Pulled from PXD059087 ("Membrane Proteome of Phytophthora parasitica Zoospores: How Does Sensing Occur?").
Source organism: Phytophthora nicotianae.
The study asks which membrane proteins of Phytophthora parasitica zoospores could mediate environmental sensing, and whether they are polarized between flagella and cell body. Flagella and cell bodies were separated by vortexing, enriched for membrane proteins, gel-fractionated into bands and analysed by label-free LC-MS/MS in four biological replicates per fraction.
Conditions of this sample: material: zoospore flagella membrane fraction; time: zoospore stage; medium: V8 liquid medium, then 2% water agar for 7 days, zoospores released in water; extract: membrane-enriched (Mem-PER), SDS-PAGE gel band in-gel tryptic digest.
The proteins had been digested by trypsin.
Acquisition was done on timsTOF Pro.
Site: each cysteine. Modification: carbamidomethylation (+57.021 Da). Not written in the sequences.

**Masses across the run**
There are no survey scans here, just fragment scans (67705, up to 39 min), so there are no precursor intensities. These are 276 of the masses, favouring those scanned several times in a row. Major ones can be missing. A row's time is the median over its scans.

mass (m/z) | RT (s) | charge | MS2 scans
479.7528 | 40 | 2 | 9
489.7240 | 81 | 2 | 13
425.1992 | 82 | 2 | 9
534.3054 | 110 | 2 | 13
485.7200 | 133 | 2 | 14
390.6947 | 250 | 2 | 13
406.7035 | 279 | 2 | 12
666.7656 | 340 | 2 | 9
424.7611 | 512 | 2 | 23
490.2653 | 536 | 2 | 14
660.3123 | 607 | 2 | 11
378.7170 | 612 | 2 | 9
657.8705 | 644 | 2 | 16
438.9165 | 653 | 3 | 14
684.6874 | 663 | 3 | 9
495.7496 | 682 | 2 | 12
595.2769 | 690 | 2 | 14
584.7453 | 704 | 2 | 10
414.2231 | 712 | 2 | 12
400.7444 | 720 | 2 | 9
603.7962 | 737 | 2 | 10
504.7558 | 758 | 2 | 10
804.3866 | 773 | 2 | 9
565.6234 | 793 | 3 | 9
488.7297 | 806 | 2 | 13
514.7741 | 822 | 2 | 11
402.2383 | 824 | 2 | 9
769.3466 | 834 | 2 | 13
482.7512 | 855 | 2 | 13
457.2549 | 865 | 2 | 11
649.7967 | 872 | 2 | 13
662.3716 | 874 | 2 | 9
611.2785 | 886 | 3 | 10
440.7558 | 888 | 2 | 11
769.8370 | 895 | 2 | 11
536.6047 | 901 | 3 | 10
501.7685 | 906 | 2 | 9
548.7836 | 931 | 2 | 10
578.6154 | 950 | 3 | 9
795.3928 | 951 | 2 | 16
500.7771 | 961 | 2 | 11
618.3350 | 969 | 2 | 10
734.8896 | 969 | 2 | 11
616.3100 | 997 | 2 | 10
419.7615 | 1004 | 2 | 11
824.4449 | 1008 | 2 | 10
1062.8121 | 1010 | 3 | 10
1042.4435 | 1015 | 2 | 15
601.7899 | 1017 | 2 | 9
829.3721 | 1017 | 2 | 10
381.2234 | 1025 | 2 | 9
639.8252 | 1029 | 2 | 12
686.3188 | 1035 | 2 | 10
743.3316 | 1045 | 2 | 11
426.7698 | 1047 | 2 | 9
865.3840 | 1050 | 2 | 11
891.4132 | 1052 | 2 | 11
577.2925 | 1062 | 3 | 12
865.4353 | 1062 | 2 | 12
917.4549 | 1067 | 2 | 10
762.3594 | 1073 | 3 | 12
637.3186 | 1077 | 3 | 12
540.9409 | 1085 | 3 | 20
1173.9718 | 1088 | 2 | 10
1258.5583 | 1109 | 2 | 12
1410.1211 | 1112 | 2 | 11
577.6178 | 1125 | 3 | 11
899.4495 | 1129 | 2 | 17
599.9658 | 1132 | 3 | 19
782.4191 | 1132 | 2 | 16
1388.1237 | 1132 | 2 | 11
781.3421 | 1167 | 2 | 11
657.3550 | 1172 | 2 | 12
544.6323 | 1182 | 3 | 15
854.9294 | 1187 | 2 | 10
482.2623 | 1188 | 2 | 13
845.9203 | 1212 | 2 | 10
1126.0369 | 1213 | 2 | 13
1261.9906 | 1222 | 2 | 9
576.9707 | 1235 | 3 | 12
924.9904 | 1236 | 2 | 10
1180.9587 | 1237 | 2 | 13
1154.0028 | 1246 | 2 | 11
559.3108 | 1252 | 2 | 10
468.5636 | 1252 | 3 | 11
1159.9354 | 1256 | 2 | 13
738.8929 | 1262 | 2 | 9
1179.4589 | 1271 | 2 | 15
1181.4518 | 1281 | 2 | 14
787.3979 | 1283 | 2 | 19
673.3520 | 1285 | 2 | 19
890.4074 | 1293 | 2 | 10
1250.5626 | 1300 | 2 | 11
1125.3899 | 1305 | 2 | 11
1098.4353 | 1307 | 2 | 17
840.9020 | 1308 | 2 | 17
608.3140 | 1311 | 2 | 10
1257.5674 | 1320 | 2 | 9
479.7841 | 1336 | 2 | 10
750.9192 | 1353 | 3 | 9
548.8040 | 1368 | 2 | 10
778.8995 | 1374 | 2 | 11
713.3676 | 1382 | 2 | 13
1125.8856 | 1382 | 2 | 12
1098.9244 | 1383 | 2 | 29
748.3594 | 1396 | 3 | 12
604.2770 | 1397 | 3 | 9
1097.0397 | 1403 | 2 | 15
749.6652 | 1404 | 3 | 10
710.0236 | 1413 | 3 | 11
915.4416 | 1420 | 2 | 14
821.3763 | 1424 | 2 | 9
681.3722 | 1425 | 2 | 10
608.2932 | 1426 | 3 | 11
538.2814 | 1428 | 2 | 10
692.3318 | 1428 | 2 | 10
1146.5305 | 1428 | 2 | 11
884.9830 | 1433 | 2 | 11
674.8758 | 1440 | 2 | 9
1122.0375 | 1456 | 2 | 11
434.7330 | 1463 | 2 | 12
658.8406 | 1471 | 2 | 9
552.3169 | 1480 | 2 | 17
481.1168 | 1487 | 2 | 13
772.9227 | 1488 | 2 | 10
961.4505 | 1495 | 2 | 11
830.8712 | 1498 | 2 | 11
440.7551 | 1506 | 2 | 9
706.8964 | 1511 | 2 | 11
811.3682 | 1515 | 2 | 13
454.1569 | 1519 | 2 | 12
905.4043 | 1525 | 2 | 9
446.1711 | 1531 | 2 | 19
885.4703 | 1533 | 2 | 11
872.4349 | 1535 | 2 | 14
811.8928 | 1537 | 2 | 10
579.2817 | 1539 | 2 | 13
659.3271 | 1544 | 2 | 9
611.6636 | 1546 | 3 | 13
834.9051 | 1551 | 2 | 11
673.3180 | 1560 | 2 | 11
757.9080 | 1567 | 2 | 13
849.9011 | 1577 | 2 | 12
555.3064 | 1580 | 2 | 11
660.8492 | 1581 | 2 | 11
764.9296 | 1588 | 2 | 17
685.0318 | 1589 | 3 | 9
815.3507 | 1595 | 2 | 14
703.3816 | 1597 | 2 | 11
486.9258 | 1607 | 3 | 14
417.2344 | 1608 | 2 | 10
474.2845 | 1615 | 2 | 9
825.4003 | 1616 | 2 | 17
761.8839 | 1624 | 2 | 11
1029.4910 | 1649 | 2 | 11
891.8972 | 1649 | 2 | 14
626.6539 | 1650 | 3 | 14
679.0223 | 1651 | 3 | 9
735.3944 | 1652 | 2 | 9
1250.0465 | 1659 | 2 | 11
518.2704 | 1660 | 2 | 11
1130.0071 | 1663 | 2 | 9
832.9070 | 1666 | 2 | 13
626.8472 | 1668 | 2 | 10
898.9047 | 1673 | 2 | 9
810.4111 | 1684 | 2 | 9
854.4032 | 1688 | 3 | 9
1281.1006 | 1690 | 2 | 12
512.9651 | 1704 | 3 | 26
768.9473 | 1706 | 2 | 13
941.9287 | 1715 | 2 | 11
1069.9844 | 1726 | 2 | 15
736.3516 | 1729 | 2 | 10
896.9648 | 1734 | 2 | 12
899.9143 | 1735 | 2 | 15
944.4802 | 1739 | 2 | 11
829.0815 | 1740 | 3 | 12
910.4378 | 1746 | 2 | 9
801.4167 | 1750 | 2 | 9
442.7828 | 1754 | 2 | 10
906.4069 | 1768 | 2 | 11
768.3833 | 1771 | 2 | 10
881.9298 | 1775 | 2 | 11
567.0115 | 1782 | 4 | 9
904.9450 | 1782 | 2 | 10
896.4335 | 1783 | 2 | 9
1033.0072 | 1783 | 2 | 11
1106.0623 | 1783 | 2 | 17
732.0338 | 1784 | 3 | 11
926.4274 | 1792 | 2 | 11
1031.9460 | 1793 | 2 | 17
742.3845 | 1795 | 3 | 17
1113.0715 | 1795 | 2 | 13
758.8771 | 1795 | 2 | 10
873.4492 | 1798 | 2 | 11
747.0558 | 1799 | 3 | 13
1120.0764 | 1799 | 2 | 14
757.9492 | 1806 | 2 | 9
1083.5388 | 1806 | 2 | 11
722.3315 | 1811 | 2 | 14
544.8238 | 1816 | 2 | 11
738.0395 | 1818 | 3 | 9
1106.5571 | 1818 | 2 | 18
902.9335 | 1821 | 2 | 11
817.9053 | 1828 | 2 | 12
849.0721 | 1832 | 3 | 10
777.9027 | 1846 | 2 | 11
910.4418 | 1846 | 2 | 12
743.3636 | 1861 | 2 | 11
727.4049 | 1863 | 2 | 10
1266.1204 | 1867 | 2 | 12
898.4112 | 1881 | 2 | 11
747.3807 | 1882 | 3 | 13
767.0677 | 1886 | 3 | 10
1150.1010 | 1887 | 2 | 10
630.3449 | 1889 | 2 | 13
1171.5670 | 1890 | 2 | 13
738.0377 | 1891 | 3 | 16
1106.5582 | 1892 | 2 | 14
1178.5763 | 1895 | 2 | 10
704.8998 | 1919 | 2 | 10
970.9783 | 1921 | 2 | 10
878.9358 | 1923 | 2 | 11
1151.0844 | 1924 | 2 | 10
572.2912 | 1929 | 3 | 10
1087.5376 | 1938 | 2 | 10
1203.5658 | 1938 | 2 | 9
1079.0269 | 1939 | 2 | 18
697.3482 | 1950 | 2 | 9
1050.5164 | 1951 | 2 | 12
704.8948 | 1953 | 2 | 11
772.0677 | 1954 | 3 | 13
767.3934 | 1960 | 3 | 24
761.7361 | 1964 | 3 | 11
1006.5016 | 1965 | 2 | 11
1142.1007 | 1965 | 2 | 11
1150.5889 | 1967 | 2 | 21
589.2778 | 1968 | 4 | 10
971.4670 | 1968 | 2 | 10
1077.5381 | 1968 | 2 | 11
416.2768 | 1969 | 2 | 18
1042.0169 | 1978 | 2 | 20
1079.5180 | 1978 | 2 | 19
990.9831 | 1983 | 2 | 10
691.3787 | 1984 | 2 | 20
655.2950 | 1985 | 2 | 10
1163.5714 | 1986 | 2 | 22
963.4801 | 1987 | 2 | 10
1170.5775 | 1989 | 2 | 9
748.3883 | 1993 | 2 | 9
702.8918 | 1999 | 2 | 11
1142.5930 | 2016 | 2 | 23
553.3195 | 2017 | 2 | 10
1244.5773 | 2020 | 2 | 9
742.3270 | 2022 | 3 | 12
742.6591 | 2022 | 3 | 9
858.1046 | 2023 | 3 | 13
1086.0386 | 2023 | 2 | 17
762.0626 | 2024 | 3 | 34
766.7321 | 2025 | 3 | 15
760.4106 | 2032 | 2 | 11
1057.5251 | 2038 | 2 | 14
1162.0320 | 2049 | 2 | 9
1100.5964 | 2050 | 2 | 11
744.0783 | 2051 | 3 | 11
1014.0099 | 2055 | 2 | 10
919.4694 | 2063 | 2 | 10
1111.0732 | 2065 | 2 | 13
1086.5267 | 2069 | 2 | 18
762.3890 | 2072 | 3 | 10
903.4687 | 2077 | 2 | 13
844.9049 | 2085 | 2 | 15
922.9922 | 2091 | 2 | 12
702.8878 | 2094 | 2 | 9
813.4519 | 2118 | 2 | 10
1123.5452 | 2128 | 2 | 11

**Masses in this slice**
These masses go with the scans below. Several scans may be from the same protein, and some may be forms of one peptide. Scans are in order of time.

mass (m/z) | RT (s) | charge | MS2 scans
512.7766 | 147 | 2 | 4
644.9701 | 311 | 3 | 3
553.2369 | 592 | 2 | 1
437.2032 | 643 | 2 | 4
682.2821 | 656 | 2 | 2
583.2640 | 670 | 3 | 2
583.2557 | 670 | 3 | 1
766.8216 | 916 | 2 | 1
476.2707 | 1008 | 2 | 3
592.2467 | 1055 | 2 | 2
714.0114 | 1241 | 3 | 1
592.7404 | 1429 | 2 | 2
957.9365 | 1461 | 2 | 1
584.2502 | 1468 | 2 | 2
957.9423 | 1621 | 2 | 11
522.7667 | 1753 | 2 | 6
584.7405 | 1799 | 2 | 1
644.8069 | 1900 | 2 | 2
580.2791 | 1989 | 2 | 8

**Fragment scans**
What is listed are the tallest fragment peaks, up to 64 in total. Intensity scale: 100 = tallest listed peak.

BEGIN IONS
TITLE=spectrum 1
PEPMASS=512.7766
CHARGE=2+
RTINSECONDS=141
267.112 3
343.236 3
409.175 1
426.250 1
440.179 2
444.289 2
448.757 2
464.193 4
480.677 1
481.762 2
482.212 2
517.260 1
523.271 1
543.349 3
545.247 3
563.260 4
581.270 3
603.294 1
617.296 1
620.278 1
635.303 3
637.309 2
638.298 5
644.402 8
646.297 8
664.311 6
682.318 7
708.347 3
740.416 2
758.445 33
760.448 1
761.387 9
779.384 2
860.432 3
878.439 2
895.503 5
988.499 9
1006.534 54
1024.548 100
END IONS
Peptide: EHNTVTPVK
Est. probability: 99%
From: Cathepsin cysteine protease (AM587_10005419, A0A0W8BVF0)
Peak identities: b2 267.112 | y3 343.236 | y4 444.289 | b4-H2O 464.193 | y5 543.349 | b5-H2O 563.260 | b5 581.270 | y6 644.402 | b6-H2O 664.311 | b6 682.318 | y7 758.445 | b8-H2O 860.432 | b8 878.439 | y8 895.503 | precursor 1024.548

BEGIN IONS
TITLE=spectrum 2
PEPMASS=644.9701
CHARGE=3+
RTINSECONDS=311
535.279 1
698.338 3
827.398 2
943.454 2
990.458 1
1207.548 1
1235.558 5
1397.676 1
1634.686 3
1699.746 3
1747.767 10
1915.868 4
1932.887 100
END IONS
Peptide: GKIDREEDYEYTAESK
Est. probability: 90%
From: Cathepsin cysteine protease (AM587_10005419, A0A0W8BVF0)
Peak identities: y5 535.279 | y6 698.338 | b8 943.454 | y8 990.458 | b10 1235.558 | y13 1634.686 | b14 1699.746 | y14 1747.767 | precursor 1932.887

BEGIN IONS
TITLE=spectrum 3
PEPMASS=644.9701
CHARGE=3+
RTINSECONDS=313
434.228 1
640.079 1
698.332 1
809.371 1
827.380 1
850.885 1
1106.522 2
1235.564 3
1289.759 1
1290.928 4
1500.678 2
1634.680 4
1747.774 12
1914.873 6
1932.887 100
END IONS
Same precursor as scan 2 and at about the same time. The peaks in common include scan 2's b10, y6, y13 and y14.
Peptide: GKIDREEDYEYTAESK
Est. probability: 90%
From: Cathepsin cysteine protease (AM587_10005419, A0A0W8BVF0)
Peak identities: y4 434.228 | y6 698.332 | y7-H2O 809.371 | y7 827.380 | b9 1106.522 | b10 1235.564 | y13 1634.680 | y14 1747.774 | precursor 1932.887

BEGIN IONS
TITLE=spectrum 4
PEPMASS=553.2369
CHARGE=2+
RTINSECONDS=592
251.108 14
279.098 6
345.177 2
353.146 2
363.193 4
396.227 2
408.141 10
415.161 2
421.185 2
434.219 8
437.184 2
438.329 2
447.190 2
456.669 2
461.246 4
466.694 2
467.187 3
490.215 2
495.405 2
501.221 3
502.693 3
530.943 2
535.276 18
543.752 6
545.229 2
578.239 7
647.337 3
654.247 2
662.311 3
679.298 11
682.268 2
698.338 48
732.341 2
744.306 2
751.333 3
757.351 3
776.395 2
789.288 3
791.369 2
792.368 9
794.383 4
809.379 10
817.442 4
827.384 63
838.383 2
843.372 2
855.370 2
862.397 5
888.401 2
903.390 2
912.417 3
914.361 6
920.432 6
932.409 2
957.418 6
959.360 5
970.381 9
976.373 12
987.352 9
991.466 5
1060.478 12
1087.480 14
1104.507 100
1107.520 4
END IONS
Relative to scan 3, the neutral mass is about 827.43 Da lighter. Shared peaks include that scan's y4, y6 and y7. Shifted by that mass: that scan's b9 to 279.098 (b2 here), b10 to 408.141 (b3 here).
Peptide: DYEYTAESK
Est. probability: 99%
From: Cathepsin cysteine protease (AM587_10005419, A0A0W8BVF0)
Peak identities: b2 279.098 | y3-H2O 345.177 | y3 363.193 | b3 408.141 | y4 434.219 | y5 535.276 | b5-H2O 654.247 | y6 698.338 | y7-H2O 809.379 | y7 827.384 | b8 959.360

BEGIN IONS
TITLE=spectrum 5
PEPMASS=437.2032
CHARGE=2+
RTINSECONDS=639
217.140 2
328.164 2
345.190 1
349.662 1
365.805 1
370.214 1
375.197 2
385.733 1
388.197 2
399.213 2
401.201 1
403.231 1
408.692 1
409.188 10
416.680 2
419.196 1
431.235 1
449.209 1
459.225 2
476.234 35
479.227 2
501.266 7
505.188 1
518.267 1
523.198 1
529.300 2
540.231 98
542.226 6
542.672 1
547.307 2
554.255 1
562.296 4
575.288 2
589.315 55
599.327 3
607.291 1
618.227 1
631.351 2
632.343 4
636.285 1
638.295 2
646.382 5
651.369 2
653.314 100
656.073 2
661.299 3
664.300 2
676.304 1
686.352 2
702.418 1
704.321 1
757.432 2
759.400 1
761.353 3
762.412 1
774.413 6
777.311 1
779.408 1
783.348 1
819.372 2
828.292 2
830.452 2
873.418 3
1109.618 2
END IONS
Peptide: GYIMM(ox)SR
Est. probability: 98%
From: Cathepsin cysteine protease (AM587_10005419, A0A0W8BVF0)
Peak identities: y3-CH4SO 345.190 | y6(2+) 408.692 | y3 409.188 | y4-NH3 523.198 | y4 540.231 | y5-CH4SO 589.315 | y5-NH3 636.285 | y5 653.314

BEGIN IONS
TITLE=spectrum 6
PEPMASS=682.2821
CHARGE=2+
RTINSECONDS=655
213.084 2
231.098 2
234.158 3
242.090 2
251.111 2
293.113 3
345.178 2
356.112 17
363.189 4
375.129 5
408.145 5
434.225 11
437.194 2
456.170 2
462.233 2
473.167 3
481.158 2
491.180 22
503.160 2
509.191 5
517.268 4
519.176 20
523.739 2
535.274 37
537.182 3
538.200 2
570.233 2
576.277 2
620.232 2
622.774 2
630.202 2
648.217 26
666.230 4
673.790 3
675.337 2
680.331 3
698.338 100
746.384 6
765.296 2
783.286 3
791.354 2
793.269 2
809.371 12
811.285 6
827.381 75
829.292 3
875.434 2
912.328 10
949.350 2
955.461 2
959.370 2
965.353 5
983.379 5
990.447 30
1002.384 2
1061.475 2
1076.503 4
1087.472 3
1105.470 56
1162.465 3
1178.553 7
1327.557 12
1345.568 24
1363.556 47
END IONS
Compared with scan 4, this peptide measures about 258.09 Da heavier. Shared peaks include that scan's y3, y4, y5, y6 and y7. Moved by the same mass: scan 4's b2 to 537.182 (b4 here), b3 to 666.230 (b5 here).
Peptide: EEDYEYTAESK
Est. probability: 99%
From: Cathepsin cysteine protease (AM587_10005419, A0A0W8BVF0)
Peak identities: a2 231.098 | internal-YE 293.113 | y3-H2O 345.178 | b3-H2O 356.112 | y3 363.189 | internal-EDY 408.145 | y4 434.225 | a4 509.191 | y5-H2O 517.268 | b4-H2O 519.176 | y5 535.274 | b4 537.182 | b5-H2O 648.217 | b5 666.230 | y6-H2O 680.331 | y6 698.338 | y7-H2O 809.371 | b6-H2O 811.285 | y7 827.381 | b6 829.292 | b7-H2O 912.328 | y8 990.447 | y9-H2O 1087.472 | y9 1105.470 | precursor 1363.556

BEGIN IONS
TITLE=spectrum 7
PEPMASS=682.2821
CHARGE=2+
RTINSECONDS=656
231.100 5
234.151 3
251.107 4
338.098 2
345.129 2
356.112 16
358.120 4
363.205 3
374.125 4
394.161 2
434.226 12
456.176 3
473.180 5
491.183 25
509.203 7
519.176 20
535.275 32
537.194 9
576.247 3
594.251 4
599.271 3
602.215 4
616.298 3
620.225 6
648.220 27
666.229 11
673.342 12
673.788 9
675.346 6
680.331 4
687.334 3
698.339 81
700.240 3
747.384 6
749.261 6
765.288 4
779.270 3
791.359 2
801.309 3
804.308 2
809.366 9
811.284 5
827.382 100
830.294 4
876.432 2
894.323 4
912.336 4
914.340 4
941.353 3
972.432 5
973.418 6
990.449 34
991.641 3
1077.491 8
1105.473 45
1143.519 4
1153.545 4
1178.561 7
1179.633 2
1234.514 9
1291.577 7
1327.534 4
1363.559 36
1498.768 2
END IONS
The same precursor as scan 6 and at about the same time. Shared peaks include scan 6's b5, y4, y5, y6, y7, y8 and y9.
Peptide: EEDYEYTAESK
Est. probability: 99%
From: Cathepsin cysteine protease (AM587_10005419, A0A0W8BVF0)
Peak identities: a2 231.100 | b3-H2O 356.112 | b3 374.125 | internal-EYT 394.161 | y4 434.226 | internal-YEY 456.176 | b4-H2O 519.176 | y5 535.275 | b5-H2O 648.220 | b5 666.229 | y6-H2O 680.331 | y6 698.339 | y7-H2O 809.366 | b6-H2O 811.284 | y7 827.382 | b7-H2O 912.336 | y8-H2O 972.432 | y8-NH3 973.418 | y8 990.449 | y9 1105.473 | y10 1234.514 | precursor 1363.559

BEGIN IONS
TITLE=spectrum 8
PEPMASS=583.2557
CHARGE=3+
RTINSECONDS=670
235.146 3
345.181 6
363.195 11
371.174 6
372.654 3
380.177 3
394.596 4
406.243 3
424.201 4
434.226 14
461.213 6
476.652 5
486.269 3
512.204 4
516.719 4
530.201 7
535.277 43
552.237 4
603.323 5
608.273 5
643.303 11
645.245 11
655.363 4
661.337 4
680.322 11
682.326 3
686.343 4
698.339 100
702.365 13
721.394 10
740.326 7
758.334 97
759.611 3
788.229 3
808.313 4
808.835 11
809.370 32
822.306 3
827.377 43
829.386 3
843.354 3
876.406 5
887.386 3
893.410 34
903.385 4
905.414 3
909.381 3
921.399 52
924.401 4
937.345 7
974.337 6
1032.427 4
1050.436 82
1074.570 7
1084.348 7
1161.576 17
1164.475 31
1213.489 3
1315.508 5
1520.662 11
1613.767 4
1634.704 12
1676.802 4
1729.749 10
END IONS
Relative to scan 2, this peptide measures about 185.14 Da lighter. The peaks in common include scan 2's y5, y6 and y13. Shifted by that mass: scan 2's b10 to 1050.436 (b8 here).
Peptide: IDREEDYEYTAESK
Est. probability: 90%
From: Cathepsin cysteine protease (AM587_10005419, A0A0W8BVF0)
Peak identities: y3-H2O 345.181 | y4 434.226 | b8-H2O(2+) 516.719 | y5 535.277 | b5 643.303 | y6-H2O 680.322 | y6 698.339 | b6-H2O 740.326 | b6 758.334 | y13-H2O(2+) 808.835 | y7-H2O 809.370 | y7 827.377 | b7-H2O 903.385 | b7 921.399 | b8-H2O 1032.427 | b8 1050.436 | b9 1213.489 | y13 1634.704

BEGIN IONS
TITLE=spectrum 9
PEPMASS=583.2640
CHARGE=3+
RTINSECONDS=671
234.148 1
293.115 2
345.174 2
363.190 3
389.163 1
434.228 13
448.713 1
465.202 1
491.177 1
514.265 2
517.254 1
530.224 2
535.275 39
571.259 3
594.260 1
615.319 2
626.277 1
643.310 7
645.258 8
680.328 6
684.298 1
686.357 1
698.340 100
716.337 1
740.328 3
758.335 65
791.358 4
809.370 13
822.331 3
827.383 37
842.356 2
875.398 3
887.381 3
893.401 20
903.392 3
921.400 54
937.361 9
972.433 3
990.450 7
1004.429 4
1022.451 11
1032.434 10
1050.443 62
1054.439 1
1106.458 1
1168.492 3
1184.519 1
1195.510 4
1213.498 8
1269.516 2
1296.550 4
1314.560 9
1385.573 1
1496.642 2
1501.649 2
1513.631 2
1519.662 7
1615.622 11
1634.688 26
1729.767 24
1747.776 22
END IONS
The same precursor as scan 8 and at about the same time. Shared peaks include scan 8's b7, b8, b9, y4, y5, y6, y7 and y13.
Peptide: IDREEDYEYTAESK
Est. probability: 99%
From: Cathepsin cysteine protease (AM587_10005419, A0A0W8BVF0)
Peak identities: y2 234.148 | internal-YE 293.115 | y3 363.190 | y4 434.228 | internal-EYTA 465.202 | b4 514.265 | internal-DREE 530.224 | y5 535.275 | b5-NH3 626.277 | b5 643.310 | y6-H2O 680.328 | b11-H2O(2+) 684.298 | y6 698.340 | b6-H2O 740.328 | b6 758.335 | y7-H2O 809.370 | y7 827.383 | a7 893.401 | b7-H2O 903.392 | b7 921.400 | y8-H2O 972.433 | y8 990.450 | a8 1022.451 | b8-H2O 1032.434 | b8 1050.443 | b9 1213.498 | b10-H2O 1296.550 | b10 1314.560 | y12-H2O 1501.649 | y12 1519.662 | y13 1634.688 | precursor 1747.776

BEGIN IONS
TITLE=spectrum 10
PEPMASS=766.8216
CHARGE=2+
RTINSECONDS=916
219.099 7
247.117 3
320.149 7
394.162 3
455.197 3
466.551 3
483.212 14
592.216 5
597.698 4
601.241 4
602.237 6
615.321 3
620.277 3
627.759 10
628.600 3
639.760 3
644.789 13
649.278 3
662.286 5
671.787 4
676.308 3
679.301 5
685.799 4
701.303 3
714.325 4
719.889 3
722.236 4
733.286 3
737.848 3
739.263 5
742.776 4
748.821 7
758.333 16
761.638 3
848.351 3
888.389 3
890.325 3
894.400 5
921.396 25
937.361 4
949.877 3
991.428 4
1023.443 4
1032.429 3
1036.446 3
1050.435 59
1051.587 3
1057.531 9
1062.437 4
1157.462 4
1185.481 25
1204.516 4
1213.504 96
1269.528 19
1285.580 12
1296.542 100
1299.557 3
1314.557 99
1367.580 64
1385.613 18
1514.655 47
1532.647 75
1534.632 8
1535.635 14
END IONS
Compared with scan 8, this peptide measures about 215.12 Da lighter. Recurring here: scan 8's b6, b7, b8 and b9. Moved by the same mass: scan 8's y6 to 483.212 (y4 here).
Peptide: IDREEDYEYTAE
Est. probability: 99%
From: Cathepsin cysteine protease (AM587_10005419, A0A0W8BVF0)
Peak identities: y2 219.099 | y3 320.149 | internal-EYT 394.162 | y4 483.212 | b6 758.333 | b7 921.396 | b8-H2O 1032.429 | b8 1050.435 | b9 1213.504 | b10-H2O 1296.542 | b10 1314.557 | b11-H2O 1367.580 | b11 1385.613 | precursor 1532.647

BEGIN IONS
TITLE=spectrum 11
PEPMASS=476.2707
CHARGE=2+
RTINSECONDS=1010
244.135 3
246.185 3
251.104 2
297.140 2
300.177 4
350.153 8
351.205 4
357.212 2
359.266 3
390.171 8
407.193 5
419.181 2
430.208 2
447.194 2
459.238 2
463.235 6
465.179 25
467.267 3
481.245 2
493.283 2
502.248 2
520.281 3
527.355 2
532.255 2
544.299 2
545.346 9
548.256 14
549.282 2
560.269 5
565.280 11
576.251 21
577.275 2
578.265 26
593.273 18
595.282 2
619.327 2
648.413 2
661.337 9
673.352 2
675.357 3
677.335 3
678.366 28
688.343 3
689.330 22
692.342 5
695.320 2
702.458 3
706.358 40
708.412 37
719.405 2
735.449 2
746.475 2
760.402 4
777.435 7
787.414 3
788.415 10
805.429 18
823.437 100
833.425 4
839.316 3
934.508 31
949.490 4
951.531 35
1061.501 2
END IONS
Peptide: KDYWLVK
Est. probability: 99%
From: Cathepsin cysteine protease (AM587_10005419, A0A0W8BVF0)
Peak identities: y2 246.185 | b4(2+) 297.140 | internal-YW 350.153 | y3 359.266 | b3-NH3 390.171 | b3 407.193 | internal-YWL 463.235 | internal-DYW 465.179 | precursor-H2O(2+) 467.267 | y4 545.346 | a4 565.280 | b4-NH3 576.251 | internal-DYWL 578.265 | b4 593.273 | a5 678.366 | b5-H2O 688.343 | b5-NH3 689.330 | b5 706.358 | y5 708.412 | a6 777.435 | b6-H2O 787.414 | b6 805.429 | y6 823.437 | precursor 951.531

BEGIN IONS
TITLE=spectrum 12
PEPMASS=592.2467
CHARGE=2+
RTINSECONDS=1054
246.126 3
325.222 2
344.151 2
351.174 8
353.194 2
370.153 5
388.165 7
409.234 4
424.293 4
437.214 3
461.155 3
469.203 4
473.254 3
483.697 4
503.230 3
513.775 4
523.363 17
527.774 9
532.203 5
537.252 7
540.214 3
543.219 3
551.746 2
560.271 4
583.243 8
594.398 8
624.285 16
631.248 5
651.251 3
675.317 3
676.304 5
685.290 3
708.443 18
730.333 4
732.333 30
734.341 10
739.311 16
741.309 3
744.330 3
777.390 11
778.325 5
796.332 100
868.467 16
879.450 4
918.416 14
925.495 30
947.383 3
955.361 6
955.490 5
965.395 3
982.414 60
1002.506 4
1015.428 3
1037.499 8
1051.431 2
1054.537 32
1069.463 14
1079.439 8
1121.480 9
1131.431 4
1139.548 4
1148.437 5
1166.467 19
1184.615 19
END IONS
Peptide: NSWGDSWGM(ox)K
Est. probability: 99%
From: Cathepsin cysteine protease (AM587_10005419, A0A0W8BVF0)
Peak identities: y3 351.174 | b3 388.165 | y4-CH4SO 473.254 | y4 537.252 | precursor-H2O(2+) 583.243 | y5 624.285 | y6-CH4SO 675.317 | y7-CH4SO 732.333 | y6 739.311 | y7-H2O 778.325 | y7 796.332 | y8-CH4SO 918.416 | y8-NH3 965.395 | y8 982.414 | y9-H2O 1051.431

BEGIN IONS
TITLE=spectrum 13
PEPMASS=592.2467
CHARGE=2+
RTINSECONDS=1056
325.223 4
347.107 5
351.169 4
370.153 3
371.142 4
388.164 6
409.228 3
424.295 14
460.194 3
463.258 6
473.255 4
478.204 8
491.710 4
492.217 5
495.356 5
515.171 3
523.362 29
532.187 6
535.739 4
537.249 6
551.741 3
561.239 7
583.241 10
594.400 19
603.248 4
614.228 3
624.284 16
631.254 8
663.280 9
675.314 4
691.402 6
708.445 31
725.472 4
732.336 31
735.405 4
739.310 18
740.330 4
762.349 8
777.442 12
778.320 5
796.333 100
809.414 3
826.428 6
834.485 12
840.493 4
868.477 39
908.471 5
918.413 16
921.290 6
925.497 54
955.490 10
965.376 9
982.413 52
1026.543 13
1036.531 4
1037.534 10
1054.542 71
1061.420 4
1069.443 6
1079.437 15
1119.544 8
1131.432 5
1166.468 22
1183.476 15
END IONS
The same precursor as scan 12 and at about the same time. Shared peaks include scan 12's b3, y3, y4, y5, y6, y7 and y8.
Peptide: NSWGDSWGM(ox)K
Est. probability: 99%
From: Cathepsin cysteine protease (AM587_10005419, A0A0W8BVF0)
Peak identities: y3 351.169 | b3 388.164 | y4-CH4SO 473.255 | y8(2+) 491.710 | y4 537.249 | precursor-H2O(2+) 583.241 | y5 624.284 | y6-CH4SO 675.314 | y7-CH4SO 732.336 | y6 739.310 | y7-H2O 778.320 | y7 796.333 | y8-CH4SO 918.413 | y8 982.413 | y9 1069.443

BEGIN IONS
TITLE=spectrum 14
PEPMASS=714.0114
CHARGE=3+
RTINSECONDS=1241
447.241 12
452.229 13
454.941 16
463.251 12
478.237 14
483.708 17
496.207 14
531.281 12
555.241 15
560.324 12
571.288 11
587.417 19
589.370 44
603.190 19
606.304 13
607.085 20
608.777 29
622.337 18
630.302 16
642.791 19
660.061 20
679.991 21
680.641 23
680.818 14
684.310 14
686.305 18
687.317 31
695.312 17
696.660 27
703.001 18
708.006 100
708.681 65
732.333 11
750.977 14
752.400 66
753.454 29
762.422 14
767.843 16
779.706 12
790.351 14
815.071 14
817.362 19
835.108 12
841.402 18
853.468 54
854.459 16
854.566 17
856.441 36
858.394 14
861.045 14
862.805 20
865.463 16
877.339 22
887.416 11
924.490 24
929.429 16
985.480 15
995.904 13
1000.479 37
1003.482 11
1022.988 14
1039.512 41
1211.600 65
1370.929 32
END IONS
Peptide: NKNNQCGIATDATYPIMTK
Est. probability: 90%
From: Cathepsin cysteine protease (AM587_10005419, A0A0W8BVF0)
Peak identities: y11(2+) 606.304 | b11(2+) 608.777 | b13-NH3(2+) 686.305 | precursor-H2O(3+) 708.006 | y6 752.400 | b14-NH3(2+) 767.843 | y8 924.490 | b8 929.429 | b9 1000.479 | y9 1039.512 | y11 1211.600

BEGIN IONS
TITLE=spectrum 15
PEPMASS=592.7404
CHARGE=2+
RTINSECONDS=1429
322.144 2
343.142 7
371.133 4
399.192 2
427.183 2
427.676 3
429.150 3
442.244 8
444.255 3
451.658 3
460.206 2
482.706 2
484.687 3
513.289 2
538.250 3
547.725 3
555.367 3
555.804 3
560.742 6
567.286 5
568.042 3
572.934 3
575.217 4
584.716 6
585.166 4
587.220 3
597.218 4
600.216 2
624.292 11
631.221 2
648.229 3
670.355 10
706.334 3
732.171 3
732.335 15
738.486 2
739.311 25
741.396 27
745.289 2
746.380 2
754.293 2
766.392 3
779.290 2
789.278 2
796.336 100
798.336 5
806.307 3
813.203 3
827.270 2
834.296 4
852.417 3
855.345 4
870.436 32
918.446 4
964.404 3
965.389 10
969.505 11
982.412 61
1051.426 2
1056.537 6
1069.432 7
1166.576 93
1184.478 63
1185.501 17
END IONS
Relative to scan 12, this peptide measures about 0.99 Da heavier. Shared peaks include scan 12's y5, y6, y7 and y8.
Peptide: N(deam)SWGDSWGM(ox)K
Est. probability: 85%
Competing matches: N(deam)SWGDSW(ox)GMK, probability 15%
The doubt is over which residue is modified.
From: Cathepsin cysteine protease (AM587_10005419, A0A0W8BVF0)
Peak identities (first sequence): b3-H2O 371.133 | y8-H2O(2+) 482.706 | precursor-CH4SO(2+) 560.742 | y5 624.292 | b6 648.229 | y7-CH4SO 732.335 | y6 739.311 | y7-NH3 779.290 | y7 796.336 | b7 834.296 | y8-H2O 964.404 | y8-NH3 965.389 | y8 982.412 | y9-H2O 1051.426 | y9 1069.432 | precursor 1184.478

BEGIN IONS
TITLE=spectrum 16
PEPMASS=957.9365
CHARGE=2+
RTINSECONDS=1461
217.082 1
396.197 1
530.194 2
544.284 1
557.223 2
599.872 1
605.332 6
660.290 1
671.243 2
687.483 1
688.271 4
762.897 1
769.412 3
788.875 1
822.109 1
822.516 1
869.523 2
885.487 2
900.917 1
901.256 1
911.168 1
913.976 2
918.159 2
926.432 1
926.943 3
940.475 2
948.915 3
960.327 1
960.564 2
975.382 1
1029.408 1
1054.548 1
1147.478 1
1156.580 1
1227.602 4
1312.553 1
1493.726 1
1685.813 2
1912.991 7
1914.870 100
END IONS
Peptide: NN(deam)QCGIATDATYPIM(ox)TK
Est. probability: 50%
Competing matches: N(deam)NQCGIATDATYPIM(ox)TK, probability 10%; NNQ(deam)CGIATDATYPIM(ox)TK, probability 10%
The doubt is over which residue is modified.
From: Cathepsin cysteine protease (AM587_10005419, A0A0W8BVF0), if the peptide is right
Peak identities (first sequence): y5 605.332 | b6-NH3 671.243 | b6 688.271 | y16(2+) 900.917 | y8 940.475 | precursor-H2O(2+) 948.915 | b9 975.382 | b10-NH3 1029.408 | b11 1147.478 | y11 1227.602 | y14-CH4SO 1493.726 | y15 1685.813 | precursor 1914.870

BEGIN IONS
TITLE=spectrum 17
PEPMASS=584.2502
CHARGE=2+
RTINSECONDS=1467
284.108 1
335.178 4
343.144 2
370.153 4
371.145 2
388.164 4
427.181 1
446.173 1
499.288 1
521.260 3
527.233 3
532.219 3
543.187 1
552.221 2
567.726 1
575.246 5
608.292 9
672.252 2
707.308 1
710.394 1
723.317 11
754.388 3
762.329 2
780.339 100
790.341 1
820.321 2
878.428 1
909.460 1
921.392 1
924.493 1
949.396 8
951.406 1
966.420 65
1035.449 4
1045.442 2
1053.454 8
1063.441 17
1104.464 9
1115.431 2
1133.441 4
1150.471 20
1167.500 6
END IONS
Compared with scan 12, this peptide measures about 15.99 Da lighter. Shared peaks include scan 12's b3. Moved by the same mass: scan 12's y3 to 335.178, y4 to 521.260, y5 to 608.292, y6 to 723.317, y7 to 780.339.
Peptide: NSWGDSWGMK
Est. probability: 99%
From: Cathepsin cysteine protease (AM587_10005419, A0A0W8BVF0)
Peak identities: y3 335.178 | b3-H2O 370.153 | b3 388.164 | b4-H2O 427.181 | internal-SWGD 446.173 | y4 521.260 | y9(2+) 527.233 | b5-NH3 543.187 | precursor-H2O(2+) 575.246 | y5 608.292 | y6 723.317 | y7-H2O 762.329 | y7 780.339 | y8-NH3 949.396 | y8 966.420 | y9-H2O 1035.449 | y9 1053.454 | precursor 1167.500

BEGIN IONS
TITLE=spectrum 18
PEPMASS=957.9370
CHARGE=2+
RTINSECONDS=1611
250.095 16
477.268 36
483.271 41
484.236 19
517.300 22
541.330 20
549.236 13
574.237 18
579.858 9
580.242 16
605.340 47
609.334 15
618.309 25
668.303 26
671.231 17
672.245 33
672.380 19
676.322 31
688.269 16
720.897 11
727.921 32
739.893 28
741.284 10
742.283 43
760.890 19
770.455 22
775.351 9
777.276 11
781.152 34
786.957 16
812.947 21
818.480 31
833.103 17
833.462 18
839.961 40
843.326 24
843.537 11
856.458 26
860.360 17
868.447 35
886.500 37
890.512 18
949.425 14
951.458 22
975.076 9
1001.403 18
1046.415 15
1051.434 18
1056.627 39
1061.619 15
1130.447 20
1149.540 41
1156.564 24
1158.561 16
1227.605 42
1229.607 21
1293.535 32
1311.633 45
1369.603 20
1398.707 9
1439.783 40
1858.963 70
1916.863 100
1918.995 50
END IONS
Peptide: NN(deam)QCGIATDATYPIM(ox)TK
Est. probability: 25%
Competing matches: N(deam)NQCGIATDATYPIM(ox)TK, probability 20%; NNQ(deam)CGIATDATYPIM(ox)TK, probability 5%
The doubt is over which residue is modified.
From: Cathepsin cysteine protease (AM587_10005419, A0A0W8BVF0), if the peptide is right
Peak identities (first sequence): y5 605.340 | b6 688.269 | b7-H2O 741.284 | b7-NH3 742.283 | b8-NH3 843.326 | b8 860.360 | precursor-NH3(2+) 949.425 | b10 1046.415 | b11-NH3 1130.447 | y10 1156.564 | y11 1227.605 | b12-NH3 1293.535

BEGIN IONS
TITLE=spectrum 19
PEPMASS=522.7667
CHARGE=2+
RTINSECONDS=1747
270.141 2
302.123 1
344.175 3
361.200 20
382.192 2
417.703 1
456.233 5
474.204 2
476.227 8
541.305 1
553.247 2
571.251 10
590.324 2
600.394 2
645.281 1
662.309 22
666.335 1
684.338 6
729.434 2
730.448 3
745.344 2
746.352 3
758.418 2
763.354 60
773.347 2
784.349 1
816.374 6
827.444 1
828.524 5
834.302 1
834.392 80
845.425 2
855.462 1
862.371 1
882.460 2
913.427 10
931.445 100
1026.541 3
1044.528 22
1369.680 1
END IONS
Peptide: LPATWDWR
Est. probability: 99%
From: Cathepsin cysteine protease (AM587_10005419, A0A0W8BVF0)
Peak identities: y2-NH3 344.175 | y2 361.200 | y6(2+) 417.703 | internal-ATWD 474.204 | y3 476.227 | internal-PATWD 571.251 | y4-NH3 645.281 | y4 662.309 | b6 684.338 | y5-H2O 745.344 | y5 763.354 | y6-H2O 816.374 | y6 834.392 | y7-H2O 913.427 | y7 931.445 | precursor 1044.528

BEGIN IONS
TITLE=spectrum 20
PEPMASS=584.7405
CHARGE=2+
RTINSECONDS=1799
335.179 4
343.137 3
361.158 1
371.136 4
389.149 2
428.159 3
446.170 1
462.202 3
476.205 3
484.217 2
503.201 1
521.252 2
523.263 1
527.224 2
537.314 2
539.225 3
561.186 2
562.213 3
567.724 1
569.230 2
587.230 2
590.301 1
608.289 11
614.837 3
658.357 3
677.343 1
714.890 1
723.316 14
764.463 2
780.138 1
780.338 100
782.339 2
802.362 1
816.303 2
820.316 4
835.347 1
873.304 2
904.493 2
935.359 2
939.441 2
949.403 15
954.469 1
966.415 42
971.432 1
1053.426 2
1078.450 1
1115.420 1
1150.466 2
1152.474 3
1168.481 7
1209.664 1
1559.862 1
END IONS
Compared with scan 17, the neutral mass is about 0.98 Da heavier. Recurring here: that scan's y3, y4, y5, y6, y7, y8 and y9(2+). Moved by the same mass: that scan's b3 to 389.149.
Peptide: N(deam)SWGDSWGMK
Est. probability: 98%
From: Cathepsin cysteine protease (AM587_10005419, A0A0W8BVF0)
Peak identities: y3 335.179 | b3-H2O 371.136 | b3 389.149 | b4-H2O 428.159 | b4 446.170 | y4 521.252 | y9(2+) 527.224 | b5 561.186 | y5 608.289 | y6 723.316 | y7 780.338 | b7-H2O 816.303 | b8-H2O 873.304 | y8-NH3 949.403 | y8 966.415 | y9 1053.426 | precursor 1168.481

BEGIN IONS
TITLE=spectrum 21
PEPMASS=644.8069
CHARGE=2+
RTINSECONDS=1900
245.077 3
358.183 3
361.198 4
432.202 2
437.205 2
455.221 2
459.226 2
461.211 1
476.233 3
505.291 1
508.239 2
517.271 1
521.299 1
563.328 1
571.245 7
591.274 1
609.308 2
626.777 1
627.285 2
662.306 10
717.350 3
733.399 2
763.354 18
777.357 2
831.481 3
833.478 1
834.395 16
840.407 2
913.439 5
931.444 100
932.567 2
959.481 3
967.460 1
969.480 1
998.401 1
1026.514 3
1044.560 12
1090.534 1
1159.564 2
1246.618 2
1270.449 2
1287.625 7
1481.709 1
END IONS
Against scan 19, this peptide measures about 244.08 Da heavier. The peaks in common include scan 19's y2, y3, y4, y5, y6 and y7.
Peptide: EDLPATWDWR
Est. probability: 99%
From: Cathepsin cysteine protease (AM587_10005419, A0A0W8BVF0)
Peak identities: b2 245.077 | y2 361.198 | b4-H2O 437.205 | b4 455.221 | y3 476.233 | b5-H2O 508.239 | y4 662.306 | y5 763.354 | y6 834.395 | y7-H2O 913.439 | y7 931.444 | y8-H2O 1026.514 | y9 1159.564

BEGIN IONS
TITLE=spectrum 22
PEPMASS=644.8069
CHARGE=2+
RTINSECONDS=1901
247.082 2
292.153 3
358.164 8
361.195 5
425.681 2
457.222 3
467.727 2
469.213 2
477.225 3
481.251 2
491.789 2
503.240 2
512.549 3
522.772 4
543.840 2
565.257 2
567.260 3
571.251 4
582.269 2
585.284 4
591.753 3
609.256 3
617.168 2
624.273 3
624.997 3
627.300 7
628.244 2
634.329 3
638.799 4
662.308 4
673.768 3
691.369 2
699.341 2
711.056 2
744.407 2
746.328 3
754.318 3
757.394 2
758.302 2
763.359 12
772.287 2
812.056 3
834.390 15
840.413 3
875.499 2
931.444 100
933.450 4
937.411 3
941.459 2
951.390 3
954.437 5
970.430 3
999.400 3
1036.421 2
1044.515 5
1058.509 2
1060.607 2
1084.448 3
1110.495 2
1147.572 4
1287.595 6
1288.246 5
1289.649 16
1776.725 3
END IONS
Same precursor as scan 21 and at about the same time. Recurring here: scan 21's y2, y4, y5, y6 and y7.
Peptide: EDLPATWDWR
Est. probability: 99%
From: Cathepsin cysteine protease (AM587_10005419, A0A0W8BVF0)
Peak identities: b3 358.164 | y2 361.195 | y7-H2O(2+) 457.222 | y8(2+) 522.772 | internal-PATWD 571.251 | b6 627.300 | y4 662.308 | y5-NH3 746.328 | y5 763.359 | y6 834.390 | y7 931.444 | y8 1044.515

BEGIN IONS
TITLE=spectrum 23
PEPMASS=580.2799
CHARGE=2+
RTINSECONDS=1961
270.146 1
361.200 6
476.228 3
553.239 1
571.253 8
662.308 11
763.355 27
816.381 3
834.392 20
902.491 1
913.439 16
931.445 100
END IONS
Compared with scan 19, this peptide measures about 115.03 Da heavier. Recurring here: scan 19's y2, y3, y4, y5, y6 and y7.
Peptide: DLPATWDWR
Est. probability: 99%
From: Cathepsin cysteine protease (AM587_10005419, A0A0W8BVF0)
Peak identities: internal-PAT 270.146 | y2 361.200 | y3 476.228 | internal-PATWD 571.253 | y4 662.308 | y5 763.355 | y6-H2O 816.381 | y6 834.392 | y7-H2O 913.439 | y7 931.445

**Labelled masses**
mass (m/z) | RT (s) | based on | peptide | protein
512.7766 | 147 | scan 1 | EHNTVTPVK | Cathepsin cysteine protease (A0A0W8BVF0)
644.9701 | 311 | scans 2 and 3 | GKIDREEDYEYTAESK | Cathepsin cysteine protease (A0A0W8BVF0)
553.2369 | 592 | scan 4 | DYEYTAESK | Cathepsin cysteine protease (A0A0W8BVF0)
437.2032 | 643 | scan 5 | GYIMM(ox)SR | Cathepsin cysteine protease (A0A0W8BVF0)
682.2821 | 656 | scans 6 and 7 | EEDYEYTAESK | Cathepsin cysteine protease (A0A0W8BVF0)
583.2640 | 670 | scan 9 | IDREEDYEYTAESK | Cathepsin cysteine protease (A0A0W8BVF0)
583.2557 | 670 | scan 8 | IDREEDYEYTAESK | Cathepsin cysteine protease (A0A0W8BVF0)
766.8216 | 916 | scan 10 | IDREEDYEYTAE | Cathepsin cysteine protease (A0A0W8BVF0)
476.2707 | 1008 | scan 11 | KDYWLVK | Cathepsin cysteine protease (A0A0W8BVF0)
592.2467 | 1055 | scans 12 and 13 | NSWGDSWGM(ox)K | Cathepsin cysteine protease (A0A0W8BVF0)
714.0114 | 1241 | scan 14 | NKNNQCGIATDATYPIMTK | Cathepsin cysteine protease (A0A0W8BVF0)
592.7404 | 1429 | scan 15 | N(deam)SWGDSWGM(ox)K (site uncertain) | Cathepsin cysteine protease (A0A0W8BVF0)
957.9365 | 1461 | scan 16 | NN(deam)QCGIATDATYPIM(ox)TK (only a guess) | Cathepsin cysteine protease (A0A0W8BVF0), if the peptide is right
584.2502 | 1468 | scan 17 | NSWGDSWGMK | Cathepsin cysteine protease (A0A0W8BVF0)
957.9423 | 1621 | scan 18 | NN(deam)QCGIATDATYPIM(ox)TK (only a guess) | Cathepsin cysteine protease (A0A0W8BVF0), if the peptide is right
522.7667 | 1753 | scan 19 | LPATWDWR | Cathepsin cysteine protease (A0A0W8BVF0)
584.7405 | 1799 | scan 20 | N(deam)SWGDSWGMK | Cathepsin cysteine protease (A0A0W8BVF0)
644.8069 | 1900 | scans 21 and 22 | EDLPATWDWR | Cathepsin cysteine protease (A0A0W8BVF0)
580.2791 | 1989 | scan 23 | DLPATWDWR | Cathepsin cysteine protease (A0A0W8BVF0)

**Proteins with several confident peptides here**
- Scans 1, 2, 3, 4, 5, 6, 7, 8, 9, 10, 11, 12, 13, 14, 15, 17, 19, 20, 21, 22 and 23: 13 peptides of Cathepsin cysteine protease (AM587_10005419, A0A0W8BVF0). These scans cover residues 131-149, 215-230 and 314-356 of its 377 residues. Scans 16 and 18 may belong here too.